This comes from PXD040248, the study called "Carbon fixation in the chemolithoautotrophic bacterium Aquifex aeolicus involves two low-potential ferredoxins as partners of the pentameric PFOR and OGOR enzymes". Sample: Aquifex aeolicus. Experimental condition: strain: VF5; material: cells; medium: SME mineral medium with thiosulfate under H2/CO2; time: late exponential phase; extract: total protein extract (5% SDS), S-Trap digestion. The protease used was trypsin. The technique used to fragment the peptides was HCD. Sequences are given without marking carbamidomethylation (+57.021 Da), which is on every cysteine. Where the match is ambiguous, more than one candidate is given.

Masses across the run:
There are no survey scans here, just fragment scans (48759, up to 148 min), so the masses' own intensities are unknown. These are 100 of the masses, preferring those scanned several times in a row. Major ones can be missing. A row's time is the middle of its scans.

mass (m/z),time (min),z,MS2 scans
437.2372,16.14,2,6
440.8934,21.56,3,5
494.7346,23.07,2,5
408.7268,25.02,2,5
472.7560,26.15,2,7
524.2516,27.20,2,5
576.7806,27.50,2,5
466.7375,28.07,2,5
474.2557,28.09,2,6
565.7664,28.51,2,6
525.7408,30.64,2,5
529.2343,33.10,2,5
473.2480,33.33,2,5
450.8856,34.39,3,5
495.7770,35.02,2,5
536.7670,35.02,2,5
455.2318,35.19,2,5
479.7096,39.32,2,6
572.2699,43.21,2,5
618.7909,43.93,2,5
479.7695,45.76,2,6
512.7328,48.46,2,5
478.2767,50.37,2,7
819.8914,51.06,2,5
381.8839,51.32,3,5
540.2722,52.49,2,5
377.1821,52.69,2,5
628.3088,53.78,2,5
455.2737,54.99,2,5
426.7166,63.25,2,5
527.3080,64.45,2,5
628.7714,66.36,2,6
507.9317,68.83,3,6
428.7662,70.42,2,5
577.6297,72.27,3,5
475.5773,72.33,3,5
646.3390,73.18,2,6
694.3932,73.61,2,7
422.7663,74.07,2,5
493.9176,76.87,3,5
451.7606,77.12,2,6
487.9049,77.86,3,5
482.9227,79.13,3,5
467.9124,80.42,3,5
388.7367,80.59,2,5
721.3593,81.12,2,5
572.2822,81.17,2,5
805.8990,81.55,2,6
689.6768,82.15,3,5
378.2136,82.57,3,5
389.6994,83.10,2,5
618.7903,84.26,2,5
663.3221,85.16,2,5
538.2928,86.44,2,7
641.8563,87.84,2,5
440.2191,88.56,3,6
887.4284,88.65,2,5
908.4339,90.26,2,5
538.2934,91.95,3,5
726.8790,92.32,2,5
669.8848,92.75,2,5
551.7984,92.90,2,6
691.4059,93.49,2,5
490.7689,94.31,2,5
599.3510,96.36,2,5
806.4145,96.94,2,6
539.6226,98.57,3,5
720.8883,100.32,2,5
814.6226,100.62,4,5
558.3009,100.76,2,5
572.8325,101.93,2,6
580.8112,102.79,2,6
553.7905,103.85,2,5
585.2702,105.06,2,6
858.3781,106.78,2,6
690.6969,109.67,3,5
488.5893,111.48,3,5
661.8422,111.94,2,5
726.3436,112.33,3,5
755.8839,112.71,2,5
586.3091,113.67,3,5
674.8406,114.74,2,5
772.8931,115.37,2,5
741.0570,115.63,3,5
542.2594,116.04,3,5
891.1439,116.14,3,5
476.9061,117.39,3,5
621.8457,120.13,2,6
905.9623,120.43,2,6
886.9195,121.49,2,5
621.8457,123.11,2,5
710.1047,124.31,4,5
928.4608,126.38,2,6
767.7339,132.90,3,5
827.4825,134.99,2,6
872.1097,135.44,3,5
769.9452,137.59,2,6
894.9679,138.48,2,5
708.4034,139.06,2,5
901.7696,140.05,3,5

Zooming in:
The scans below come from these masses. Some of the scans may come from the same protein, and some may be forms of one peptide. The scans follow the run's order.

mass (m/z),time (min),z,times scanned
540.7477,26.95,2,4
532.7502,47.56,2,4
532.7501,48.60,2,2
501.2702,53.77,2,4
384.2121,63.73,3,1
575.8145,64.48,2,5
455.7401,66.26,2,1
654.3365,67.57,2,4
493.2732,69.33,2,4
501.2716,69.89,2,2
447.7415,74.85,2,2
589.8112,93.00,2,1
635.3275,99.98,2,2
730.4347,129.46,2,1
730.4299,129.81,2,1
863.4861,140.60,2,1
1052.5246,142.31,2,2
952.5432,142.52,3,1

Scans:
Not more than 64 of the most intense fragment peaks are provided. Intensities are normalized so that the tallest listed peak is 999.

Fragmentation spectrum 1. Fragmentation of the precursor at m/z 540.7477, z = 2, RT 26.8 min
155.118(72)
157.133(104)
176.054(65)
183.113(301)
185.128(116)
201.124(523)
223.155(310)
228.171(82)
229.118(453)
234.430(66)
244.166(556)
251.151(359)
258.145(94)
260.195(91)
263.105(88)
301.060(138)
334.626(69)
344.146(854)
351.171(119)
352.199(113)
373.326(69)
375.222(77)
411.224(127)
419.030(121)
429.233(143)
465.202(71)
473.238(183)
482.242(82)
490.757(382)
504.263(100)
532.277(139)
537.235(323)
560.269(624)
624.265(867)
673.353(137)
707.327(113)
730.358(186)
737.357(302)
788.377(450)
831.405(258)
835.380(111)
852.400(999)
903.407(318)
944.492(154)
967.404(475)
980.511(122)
Proposed peptides: {"LDDISGEGM[+15.9949]K": 0.99}
What each peak is:
351.171	y3
537.235	y5
624.265	y6
737.357	y7
967.404	y9
229.118	b2
344.146	b3
473.238	y5-CH4SO
560.269	y6-CH4SO
673.353	y7-CH4SO
788.377	y8-CH4SO
903.407	y9-CH4SO
201.124	a2
258.145	internal ISG
Likely also present: HLTPEEVEK (2+, m/z 541.28): b2 251.151, b3 352.199, y3 375.222, y4 504.263, y6 730.358, y7 831.405, y8 944.492

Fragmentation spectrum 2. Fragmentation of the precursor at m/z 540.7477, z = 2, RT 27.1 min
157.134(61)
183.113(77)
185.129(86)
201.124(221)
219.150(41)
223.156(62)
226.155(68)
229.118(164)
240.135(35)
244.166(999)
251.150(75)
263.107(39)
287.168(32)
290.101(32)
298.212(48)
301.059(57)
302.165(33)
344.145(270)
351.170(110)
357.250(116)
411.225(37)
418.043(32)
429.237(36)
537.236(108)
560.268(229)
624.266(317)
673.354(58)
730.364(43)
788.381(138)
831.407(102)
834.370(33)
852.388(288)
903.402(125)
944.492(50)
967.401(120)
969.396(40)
The same precursor as scan 1 and at about the same time. Recurring here: scan 1's b2, b3, y3, y5, y6 and y9.
Proposed peptides: {"LDDISGEGM[+15.9949]K": 0.99}
What each peak is:
351.170	y3
537.236	y5
624.266	y6
852.388	y8
967.401	y9
229.118	b2
344.145	b3
560.268	y6-CH4SO
673.354	y7-CH4SO
788.381	y8-CH4SO
834.370	y8-H2O
903.402	y9-CH4SO
201.124	a2

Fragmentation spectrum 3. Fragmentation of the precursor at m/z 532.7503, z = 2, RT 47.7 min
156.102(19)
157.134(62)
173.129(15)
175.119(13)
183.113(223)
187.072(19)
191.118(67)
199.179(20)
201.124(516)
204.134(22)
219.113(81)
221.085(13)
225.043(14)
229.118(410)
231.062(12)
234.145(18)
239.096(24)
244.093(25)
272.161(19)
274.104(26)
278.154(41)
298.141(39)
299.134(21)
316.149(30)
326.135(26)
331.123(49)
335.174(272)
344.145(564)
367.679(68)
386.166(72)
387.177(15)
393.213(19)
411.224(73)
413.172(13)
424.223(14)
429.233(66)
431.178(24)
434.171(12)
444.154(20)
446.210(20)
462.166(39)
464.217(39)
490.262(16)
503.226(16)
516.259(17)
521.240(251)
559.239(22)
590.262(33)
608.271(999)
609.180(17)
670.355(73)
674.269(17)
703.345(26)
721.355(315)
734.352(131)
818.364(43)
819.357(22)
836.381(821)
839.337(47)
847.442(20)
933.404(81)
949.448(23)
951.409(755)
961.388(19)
Relative to scan 1, this peptide measures about 15.99 Da lighter. Shared peaks include that scan's b2 and b3. Moved by the same mass: that scan's y3 to 335.174, y5 to 521.240, y6 to 608.271, y7 to 721.355, y9 to 951.409.
Proposed peptides: {"LDDISGEGMK": 0.99}
What each peak is:
278.154	y2
335.174	y3
464.217	y4
521.240	y5
608.271	y6
721.355	y7
836.381	y8
951.409	y9
229.118	b2
344.145	b3
446.210	y4-H2O
503.226	y5-H2O
590.262	y6-H2O
703.345	y7-H2O
819.357	y8-NH3
933.404	y9-H2O
326.135	b3-H2O
201.124	a2
316.149	a3
187.072	internal GE
231.062	internal DD
244.093	internal GEG
274.104	internal SGE
331.123	internal SGEG
431.178	internal DDIS

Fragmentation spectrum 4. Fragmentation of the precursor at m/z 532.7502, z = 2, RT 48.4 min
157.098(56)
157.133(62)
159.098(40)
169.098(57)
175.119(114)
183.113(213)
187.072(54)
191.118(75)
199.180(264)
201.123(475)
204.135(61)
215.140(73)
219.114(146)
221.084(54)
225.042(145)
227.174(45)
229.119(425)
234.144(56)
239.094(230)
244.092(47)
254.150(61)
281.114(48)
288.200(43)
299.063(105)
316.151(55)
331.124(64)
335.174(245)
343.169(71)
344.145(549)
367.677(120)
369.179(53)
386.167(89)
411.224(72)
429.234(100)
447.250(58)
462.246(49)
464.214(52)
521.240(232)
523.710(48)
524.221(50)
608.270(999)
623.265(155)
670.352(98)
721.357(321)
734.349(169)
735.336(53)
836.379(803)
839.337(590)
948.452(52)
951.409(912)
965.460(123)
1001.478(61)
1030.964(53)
The same precursor as scan 3. The peaks in common include scan 3's b3, y3, y4, y5, y6, y7, y8 and y9.
Proposed peptides: {"LDDISGEGMK": 0.99}
What each peak is:
335.174	y3
464.214	y4
521.240	y5
608.270	y6
721.357	y7
836.379	y8
951.409	y9
229.119	b2
344.145	b3
201.123	a2
316.151	a3
187.072	internal GE
244.092	internal GEG
331.124	internal SGEG

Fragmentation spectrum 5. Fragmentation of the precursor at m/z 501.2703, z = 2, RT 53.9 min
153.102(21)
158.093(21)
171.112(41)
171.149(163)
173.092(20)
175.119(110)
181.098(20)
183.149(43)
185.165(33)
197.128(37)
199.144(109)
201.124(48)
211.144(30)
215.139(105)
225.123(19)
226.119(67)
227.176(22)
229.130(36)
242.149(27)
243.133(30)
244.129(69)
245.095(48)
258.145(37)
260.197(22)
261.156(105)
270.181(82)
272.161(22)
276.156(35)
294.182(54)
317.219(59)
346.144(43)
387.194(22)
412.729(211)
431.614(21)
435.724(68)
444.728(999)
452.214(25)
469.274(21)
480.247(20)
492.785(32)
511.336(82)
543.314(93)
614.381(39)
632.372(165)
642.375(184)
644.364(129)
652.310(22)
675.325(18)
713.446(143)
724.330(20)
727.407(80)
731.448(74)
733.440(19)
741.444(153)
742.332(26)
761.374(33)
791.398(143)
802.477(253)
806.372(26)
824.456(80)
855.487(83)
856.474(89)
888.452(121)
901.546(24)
Proposed peptides: {"IPM[+15.9949]TPEGLK": 0.99}
What each peak is:
260.197	y2
317.219	y3
543.314	y5
272.161	y5++
644.364	y6
791.398	y7
888.452	y8
444.728	y8++
211.144	b2
387.194	y7-H2O++
824.456	y8-CH4SO
412.729	y8-CH4SO++
435.724	y8-H2O++
294.182	b3-CH4SO
724.330	b7-H2O
183.149	a2
469.274	precursor-CH4SO++
346.144	internal PM[+15.9949]T
Likely also present: VVAVGTTVVR (2+, m/z 500.81): y1 175.119, b2 199.144, b3 270.181, y6 632.372, y8 802.477, y9 901.546

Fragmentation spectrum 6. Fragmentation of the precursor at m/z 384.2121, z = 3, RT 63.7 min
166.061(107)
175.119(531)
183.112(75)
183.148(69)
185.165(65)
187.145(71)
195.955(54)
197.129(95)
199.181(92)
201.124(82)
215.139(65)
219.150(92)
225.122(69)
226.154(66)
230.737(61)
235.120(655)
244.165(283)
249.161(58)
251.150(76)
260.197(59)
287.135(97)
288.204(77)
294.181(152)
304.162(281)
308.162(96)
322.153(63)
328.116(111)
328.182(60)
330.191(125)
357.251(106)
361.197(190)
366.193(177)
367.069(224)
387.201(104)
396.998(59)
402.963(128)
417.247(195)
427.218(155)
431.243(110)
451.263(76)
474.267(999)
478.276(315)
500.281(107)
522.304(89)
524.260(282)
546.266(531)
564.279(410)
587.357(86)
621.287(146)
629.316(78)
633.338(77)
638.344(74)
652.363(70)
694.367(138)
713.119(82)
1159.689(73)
Proposed peptides: {"HPLTDIGLER": 0.99}
What each peak is:
175.119	y1
304.162	y2
417.247	y3
474.267	y4
587.357	y5
294.181	y5++
235.120	b2
564.279	b5
287.135	y2-NH3
330.191	b3-H2O
431.243	b4-H2O
546.266	b5-H2O
187.145	internal LT-CO
197.129	internal LT-H2O
215.139	internal LT
427.218	internal PLTD

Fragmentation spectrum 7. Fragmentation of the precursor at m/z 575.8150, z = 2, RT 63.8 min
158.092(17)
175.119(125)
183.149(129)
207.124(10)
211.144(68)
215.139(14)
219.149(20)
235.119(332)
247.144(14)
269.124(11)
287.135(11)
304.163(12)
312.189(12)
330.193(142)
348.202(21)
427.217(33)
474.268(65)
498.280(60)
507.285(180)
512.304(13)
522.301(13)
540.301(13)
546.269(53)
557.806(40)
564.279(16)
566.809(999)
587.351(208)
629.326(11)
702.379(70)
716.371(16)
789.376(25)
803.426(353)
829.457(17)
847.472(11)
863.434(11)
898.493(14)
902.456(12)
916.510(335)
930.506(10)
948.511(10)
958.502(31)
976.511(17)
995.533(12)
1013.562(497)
The same neutral mass as scan 6, in a different charge state and at about the same time. Recurring here: scan 6's b2, b5, y1, y2, y4 and y5.
Proposed peptides: {"HPLTDIGLER": 0.99}
What each peak is:
175.119	y1
304.163	y2
474.268	y4
587.351	y5
702.379	y6
803.426	y7
916.510	y8
1013.562	y9
507.285	y9++
235.119	b2
348.202	b3
564.279	b5
847.472	b8
976.511	b9
158.092	y1-NH3
287.135	y2-NH3
898.493	y8-H2O
498.280	y9-H2O++
330.193	b3-H2O
546.269	b5-H2O
716.371	b7-H2O
829.457	b8-H2O
958.502	b9-H2O
207.124	a2
948.511	a9
566.809	precursor-H2O++
183.149	internal PL-CO
211.144	internal PL
215.139	internal LT
312.189	internal PLT
427.217	internal PLTD
540.301	internal PLTDI

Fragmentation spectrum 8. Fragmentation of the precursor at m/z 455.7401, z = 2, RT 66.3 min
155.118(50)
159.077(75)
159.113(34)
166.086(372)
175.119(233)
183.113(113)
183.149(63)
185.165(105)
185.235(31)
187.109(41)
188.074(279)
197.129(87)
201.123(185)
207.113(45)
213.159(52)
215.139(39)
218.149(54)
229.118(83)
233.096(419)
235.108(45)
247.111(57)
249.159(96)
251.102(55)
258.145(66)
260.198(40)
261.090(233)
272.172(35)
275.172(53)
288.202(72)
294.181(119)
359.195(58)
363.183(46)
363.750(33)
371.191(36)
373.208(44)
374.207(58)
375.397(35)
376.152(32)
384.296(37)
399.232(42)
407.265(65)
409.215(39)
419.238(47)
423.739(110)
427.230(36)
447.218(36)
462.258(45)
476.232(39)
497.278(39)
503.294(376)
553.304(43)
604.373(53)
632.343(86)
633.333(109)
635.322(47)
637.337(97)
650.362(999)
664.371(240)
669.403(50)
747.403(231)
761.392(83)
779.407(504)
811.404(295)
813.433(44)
Proposed peptides: {"VM[+15.9949]EQLFK": 0.90}
What each peak is:
294.181	y2
407.265	y3
664.371	y5
811.404	y6
247.111	b2
376.152	b3
747.403	y6-CH4SO
183.113	b2-CH4SO
423.739	precursor-CH4SO++

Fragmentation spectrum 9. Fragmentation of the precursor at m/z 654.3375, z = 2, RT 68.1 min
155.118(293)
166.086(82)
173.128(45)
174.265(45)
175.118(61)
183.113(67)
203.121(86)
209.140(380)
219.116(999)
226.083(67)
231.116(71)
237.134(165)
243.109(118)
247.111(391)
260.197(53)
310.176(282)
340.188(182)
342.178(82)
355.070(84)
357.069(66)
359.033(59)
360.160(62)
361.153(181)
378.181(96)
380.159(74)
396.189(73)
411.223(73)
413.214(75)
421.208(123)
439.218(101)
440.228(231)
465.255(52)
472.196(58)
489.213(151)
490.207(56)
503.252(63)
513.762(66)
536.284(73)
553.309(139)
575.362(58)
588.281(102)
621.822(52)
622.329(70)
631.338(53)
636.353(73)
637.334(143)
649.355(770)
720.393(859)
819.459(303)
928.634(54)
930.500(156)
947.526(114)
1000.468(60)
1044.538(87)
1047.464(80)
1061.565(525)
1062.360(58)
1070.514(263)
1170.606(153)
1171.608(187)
Proposed peptides: not identified

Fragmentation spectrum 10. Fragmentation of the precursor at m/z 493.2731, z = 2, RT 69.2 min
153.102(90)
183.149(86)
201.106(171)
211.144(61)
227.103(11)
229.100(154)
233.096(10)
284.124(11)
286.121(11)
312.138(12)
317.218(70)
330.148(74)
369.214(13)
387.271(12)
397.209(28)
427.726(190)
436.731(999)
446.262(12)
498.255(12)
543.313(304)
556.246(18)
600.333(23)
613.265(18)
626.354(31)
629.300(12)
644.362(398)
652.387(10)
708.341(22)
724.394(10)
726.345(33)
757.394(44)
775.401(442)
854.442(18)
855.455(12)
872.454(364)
Against scan 5, this peptide measures about 15.99 Da lighter. Shared peaks include scan 5's b2, y3, y5 and y6. Shifted by that mass, divided by the ion's charge: that scan's y7 to 775.401, y8 to 872.454, y8++ to 436.731.
Proposed peptides: {"IPMTPEGLK": 0.99}
What each peak is:
317.218	y3
446.262	y4
543.313	y5
644.362	y6
775.401	y7
872.454	y8
436.731	y8++
211.144	b2
726.345	b7
626.354	y6-H2O
757.394	y7-H2O
854.442	y8-H2O
427.726	y8-H2O++
708.341	b7-H2O
183.149	a2
201.106	internal PM-CO
227.103	internal PE
229.100	internal PM
233.096	internal MT
284.124	internal PEG
312.138	internal PMT-H2O
330.148	internal PMT
397.209	internal PEGL
556.246	internal PMTPE
613.265	internal PMTPEG

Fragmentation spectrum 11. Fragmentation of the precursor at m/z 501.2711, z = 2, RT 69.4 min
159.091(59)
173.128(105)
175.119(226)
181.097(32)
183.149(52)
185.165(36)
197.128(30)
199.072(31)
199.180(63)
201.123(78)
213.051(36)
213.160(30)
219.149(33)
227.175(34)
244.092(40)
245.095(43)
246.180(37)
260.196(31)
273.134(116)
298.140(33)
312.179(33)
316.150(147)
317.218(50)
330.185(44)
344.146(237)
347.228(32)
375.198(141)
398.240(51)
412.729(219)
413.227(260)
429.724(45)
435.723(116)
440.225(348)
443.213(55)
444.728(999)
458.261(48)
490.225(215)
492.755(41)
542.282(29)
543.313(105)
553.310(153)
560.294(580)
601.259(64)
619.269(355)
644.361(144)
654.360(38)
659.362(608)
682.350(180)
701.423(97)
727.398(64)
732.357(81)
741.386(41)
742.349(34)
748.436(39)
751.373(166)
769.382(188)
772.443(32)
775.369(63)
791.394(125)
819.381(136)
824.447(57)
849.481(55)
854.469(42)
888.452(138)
Same precursor as scan 5, but 15 min later. Shared peaks include that scan's y2, y3, y5, y6, y7, y8 and y8++.
Proposed peptides: {"IPM[+15.9949]TPEGLK": 0.99}
What each peak is:
260.196	y2
317.218	y3
543.313	y5
644.361	y6
791.394	y7
888.452	y8
444.728	y8++
742.349	b7
727.398	y7-CH4SO
824.447	y8-CH4SO
412.729	y8-CH4SO++
435.723	y8-H2O++
183.149	a2
330.185	a3
492.755	precursor-NH3++
Likely also present: RPADIESLEDAER (3+, m/z 500.91): y1 175.119, y3 375.198, b4 440.225, y4 490.225, b5 553.310, y5 619.269, b6 682.350, y6 732.357, b7 769.382, y7 819.381

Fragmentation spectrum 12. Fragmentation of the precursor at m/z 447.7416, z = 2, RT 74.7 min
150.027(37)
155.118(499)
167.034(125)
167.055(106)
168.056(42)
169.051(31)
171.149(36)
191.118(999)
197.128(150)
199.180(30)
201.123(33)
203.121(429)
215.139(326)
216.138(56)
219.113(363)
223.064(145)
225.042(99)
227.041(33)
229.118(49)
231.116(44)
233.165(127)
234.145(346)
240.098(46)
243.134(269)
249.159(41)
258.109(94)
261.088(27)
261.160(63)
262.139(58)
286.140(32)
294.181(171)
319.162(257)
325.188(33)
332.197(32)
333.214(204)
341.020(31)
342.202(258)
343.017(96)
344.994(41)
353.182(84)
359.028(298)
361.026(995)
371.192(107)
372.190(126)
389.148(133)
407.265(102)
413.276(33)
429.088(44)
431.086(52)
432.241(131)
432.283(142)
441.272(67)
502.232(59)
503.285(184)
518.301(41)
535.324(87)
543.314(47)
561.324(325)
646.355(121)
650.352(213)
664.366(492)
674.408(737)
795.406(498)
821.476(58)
Against scan 8, the neutral mass is about 16.00 Da lighter. Recurring here: that scan's y2, y3 and y5. Moved by the same mass: that scan's b2 to 231.116, y6 to 795.406.
Proposed peptides: {"VMEQLFK": 0.99}
What each peak is:
294.181	y2
407.265	y3
535.324	y4
664.366	y5
795.406	y6
231.116	b2
518.301	y4-NH3
646.355	y5-H2O
203.121	a2

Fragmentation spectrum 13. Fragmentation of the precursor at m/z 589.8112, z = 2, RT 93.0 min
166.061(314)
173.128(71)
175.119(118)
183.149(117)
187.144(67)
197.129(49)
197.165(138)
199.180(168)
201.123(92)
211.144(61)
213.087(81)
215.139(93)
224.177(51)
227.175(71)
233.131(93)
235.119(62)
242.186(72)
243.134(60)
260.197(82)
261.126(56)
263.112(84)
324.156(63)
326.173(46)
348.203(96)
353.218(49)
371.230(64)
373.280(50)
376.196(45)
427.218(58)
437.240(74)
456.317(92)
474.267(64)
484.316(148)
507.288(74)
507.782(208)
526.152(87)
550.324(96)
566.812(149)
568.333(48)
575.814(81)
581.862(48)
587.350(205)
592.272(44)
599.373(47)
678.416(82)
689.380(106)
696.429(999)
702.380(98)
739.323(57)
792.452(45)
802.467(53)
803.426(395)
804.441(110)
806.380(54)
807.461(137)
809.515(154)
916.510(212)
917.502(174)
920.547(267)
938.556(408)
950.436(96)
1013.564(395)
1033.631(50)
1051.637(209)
Compared with scan 7, the neutral mass is about 27.99 Da heavier. Shared peaks include scan 7's y1, y4, y5, y6, y7, y8, y9 and y9++. Moved by the same mass: that scan's b2 to 263.112, b3 to 376.196, b5 to 592.272.
Proposed peptides: {"[+27.9949]-HPLTDIGLER": 0.85, "none of these": 0.15}
What each peak is:
175.119	y1
474.267	y4
587.350	y5
702.380	y6
803.426	y7
916.510	y8
1013.564	y9
507.288	y9++
166.061	b1
263.112	b2
376.196	b3
592.272	b5
235.119	a2
348.203	a3
427.218	internal PLTD

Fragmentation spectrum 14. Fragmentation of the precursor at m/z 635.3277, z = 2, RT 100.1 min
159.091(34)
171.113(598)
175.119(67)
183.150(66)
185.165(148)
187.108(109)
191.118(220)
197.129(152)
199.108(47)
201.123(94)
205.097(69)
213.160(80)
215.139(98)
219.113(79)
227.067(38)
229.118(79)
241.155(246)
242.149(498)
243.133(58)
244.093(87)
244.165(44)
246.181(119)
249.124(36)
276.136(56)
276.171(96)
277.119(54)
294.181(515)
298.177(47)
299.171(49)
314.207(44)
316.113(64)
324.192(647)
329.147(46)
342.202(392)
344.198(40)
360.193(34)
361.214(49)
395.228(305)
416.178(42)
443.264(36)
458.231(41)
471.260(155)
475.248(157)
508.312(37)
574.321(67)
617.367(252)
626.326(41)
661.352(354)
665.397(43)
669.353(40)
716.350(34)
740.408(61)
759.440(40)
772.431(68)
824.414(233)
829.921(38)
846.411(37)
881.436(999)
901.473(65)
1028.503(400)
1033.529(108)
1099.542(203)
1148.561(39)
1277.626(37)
Proposed peptides: none found

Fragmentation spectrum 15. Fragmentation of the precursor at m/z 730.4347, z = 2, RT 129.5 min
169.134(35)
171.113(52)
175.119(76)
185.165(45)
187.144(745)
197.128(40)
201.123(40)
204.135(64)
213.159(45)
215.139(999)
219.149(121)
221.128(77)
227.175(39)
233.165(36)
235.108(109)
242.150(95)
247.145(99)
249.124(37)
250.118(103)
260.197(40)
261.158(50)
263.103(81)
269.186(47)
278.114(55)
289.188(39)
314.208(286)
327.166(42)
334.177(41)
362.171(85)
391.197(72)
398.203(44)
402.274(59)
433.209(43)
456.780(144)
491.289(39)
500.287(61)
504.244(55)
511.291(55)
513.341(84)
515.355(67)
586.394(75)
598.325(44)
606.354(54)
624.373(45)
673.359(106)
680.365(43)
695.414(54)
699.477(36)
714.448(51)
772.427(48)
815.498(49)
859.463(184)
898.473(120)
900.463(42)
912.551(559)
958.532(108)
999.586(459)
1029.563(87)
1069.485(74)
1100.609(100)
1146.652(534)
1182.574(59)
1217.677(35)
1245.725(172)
Proposed peptides: {"TLVFSPTQALLAAK": 0.90}
What each peak is:
289.188	y3
402.274	y4
515.355	y5
586.394	y6
714.448	y7
815.498	y8
912.551	y9
456.780	y9++
999.586	y10
1146.652	y11
1245.725	y12
215.139	b2
314.208	b3
201.123	y2-NH3
491.289	y10-H2O++
197.128	b2-H2O
187.144	a2
185.165	internal LV-CO
213.159	internal LV
219.149	internal VF-CO
227.175	internal LL
235.108	internal FS
247.145	internal VF
327.166	internal PTQ
334.177	internal VFS
398.203	internal PTQA
433.209	internal FSPT
511.291	internal PTQAL
624.373	internal PTQALL

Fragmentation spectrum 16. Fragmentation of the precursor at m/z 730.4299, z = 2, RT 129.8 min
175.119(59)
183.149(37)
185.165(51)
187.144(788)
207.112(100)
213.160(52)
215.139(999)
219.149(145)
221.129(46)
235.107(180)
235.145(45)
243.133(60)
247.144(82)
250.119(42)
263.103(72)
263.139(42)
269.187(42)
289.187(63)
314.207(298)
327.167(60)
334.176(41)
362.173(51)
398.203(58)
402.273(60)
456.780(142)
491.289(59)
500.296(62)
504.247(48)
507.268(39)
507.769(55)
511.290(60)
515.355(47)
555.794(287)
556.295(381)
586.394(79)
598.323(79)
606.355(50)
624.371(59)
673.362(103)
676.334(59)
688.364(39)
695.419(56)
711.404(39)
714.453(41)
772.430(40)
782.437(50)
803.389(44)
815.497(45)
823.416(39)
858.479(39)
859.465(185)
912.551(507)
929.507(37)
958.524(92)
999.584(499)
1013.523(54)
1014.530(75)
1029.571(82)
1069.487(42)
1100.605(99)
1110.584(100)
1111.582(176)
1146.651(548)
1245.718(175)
The same precursor as scan 15 and at about the same time. The peaks in common include that scan's y6, y7, y8, y9, y9++, y10, y11 and y12.
Proposed peptides: {"TLVFSPTQALLAAK": 0.99}
What each peak is:
289.187	y3
402.273	y4
515.355	y5
586.394	y6
714.453	y7
815.497	y8
912.551	y9
456.780	y9++
999.584	y10
500.296	y10++
1146.651	y11
1245.718	y12
215.139	b2
314.207	b3
491.289	y10-H2O++
187.144	a2
185.165	internal LV-CO
207.112	internal FS-CO
213.160	internal LV
219.149	internal VF-CO
235.107	internal FS
247.144	internal VF
327.167	internal PTQ
334.176	internal VFS
398.203	internal PTQA
511.290	internal PTQAL
624.371	internal PTQALL

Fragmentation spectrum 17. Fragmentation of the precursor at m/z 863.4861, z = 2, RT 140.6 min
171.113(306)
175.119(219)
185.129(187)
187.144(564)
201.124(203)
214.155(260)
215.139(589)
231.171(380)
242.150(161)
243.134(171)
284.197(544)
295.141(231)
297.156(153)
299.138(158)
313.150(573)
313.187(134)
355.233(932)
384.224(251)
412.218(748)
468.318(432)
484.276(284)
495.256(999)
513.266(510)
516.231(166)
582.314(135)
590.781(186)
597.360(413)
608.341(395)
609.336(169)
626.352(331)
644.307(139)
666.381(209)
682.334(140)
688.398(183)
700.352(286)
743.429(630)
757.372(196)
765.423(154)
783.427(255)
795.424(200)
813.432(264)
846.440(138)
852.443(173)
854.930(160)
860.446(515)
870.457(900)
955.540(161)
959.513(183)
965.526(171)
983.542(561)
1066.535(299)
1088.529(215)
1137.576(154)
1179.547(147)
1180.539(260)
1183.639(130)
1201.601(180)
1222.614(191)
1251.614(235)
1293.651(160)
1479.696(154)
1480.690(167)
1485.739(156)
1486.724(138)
Proposed peptides: {"AVIALESEGIPTNVTLV": 0.99}
What each peak is:
231.171	y2
743.429	y7
171.113	b2
284.197	b3
355.233	b4
468.318	b5
597.360	b6
813.432	b8
870.457	b9
983.542	b10
666.381	b7-H2O
795.424	b8-H2O
852.443	b9-H2O
965.526	b10-H2O
955.540	a10
295.141	internal PTN-H2O
313.150	internal PTN
412.218	internal PTNV
513.266	internal PTNVT
626.352	internal PTNVTL

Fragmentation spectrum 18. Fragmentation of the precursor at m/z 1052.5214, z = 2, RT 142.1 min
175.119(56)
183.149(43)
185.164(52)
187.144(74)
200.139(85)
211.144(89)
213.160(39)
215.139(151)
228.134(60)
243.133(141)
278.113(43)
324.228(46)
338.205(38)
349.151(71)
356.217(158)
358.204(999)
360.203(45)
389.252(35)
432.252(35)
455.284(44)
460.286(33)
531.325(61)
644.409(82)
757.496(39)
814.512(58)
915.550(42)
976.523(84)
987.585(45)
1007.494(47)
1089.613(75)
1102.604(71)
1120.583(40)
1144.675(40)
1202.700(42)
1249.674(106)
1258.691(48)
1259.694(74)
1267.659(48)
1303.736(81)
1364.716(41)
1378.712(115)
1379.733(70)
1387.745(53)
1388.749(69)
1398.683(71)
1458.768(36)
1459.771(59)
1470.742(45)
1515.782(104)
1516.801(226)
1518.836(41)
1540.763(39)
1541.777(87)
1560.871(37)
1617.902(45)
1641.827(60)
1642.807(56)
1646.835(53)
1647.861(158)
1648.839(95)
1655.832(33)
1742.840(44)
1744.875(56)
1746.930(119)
Proposed peptides: {"TIFSNYEFDTEIIVASVR": 0.90}
What each peak is:
175.119	y1
432.252	y4
531.325	y5
644.409	y6
757.496	y7
987.585	y9
1102.604	y10
1249.674	y11
1378.712	y12
1541.777	y13
1655.832	y14
1742.840	y15
215.139	b2
187.144	a2

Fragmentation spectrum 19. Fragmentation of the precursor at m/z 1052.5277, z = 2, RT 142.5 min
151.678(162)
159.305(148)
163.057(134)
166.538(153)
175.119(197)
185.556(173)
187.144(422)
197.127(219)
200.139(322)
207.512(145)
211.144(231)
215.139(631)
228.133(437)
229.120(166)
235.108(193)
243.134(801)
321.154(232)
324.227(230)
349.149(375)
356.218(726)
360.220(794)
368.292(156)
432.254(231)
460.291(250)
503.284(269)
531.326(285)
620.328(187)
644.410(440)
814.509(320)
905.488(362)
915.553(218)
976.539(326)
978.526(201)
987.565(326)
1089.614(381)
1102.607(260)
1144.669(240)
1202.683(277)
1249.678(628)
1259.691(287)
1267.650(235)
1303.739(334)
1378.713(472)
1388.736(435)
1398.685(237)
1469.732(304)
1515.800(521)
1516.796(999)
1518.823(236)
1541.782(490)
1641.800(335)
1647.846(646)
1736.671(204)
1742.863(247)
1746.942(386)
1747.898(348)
The same precursor as scan 18 and at about the same time. The peaks in common include that scan's y4, y5, y6, y10, y11, y12, y13 and y15.
Proposed peptides: {"TIFSNYEFDTEIIVASVR": 0.90}
What each peak is:
175.119	y1
432.254	y4
531.326	y5
644.410	y6
1102.607	y10
1249.678	y11
1378.713	y12
1541.782	y13
1742.863	y15
215.139	b2
197.127	b2-H2O
187.144	a2
349.149	internal FSN
356.218	internal EII

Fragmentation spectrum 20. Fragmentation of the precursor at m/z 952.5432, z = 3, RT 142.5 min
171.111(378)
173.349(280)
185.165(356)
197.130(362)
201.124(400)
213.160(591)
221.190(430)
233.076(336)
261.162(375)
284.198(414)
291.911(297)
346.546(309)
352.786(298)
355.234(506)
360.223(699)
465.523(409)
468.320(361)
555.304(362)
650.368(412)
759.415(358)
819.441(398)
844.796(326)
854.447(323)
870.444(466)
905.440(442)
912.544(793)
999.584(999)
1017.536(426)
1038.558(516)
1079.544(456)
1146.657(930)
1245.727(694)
Proposed peptides: {"AVIALESEGIPTNVTLVFSPTQALLAAK as its M+2 isotope": 0.90}
What each peak is:
912.544	y9
999.584	y10
1146.657	y11
1245.727	y12
171.111	b2
284.198	b3
355.234	b4
468.320	b5
870.444	b9
201.124	y2-NH3
185.165	internal VI-CO
213.160	internal VI

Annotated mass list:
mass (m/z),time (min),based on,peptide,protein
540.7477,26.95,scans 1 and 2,LDDISGEGM[+15.9949]K,tal
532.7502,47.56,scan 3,LDDISGEGMK,tal
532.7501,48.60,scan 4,LDDISGEGMK,tal
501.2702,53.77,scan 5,IPM[+15.9949]TPEGLK,tal
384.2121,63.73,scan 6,HPLTDIGLER,tal
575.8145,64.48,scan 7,HPLTDIGLER,tal
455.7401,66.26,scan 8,VM[+15.9949]EQLFK,tal
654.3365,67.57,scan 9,not assigned,-
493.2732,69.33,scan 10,IPMTPEGLK,tal
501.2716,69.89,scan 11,IPM[+15.9949]TPEGLK,tal
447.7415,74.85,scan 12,VMEQLFK,tal
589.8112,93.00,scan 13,[+27.9949]-HPLTDIGLER,tal
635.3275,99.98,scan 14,not assigned,-
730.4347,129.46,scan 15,TLVFSPTQALLAAK,tal
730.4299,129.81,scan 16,TLVFSPTQALLAAK,tal
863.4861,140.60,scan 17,AVIALESEGIPTNVTLV,tal
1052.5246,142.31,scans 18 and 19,TIFSNYEFDTEIIVASVR,tal
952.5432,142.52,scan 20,AVIALESEGIPTNVTLVFSPTQALLAAK as its M+2 isotope,tal

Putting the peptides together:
- Scans 1, 2, 3, 4, 5, 6, 7, 8, 10, 11, 12, 13, 15, 16, 17, 18, 19 and 20: 8 peptides of Probable transaldolase (tal, O66520). These scans cover residues 84-120, 133-142, 149-166 and 188-204 of its 217 residues.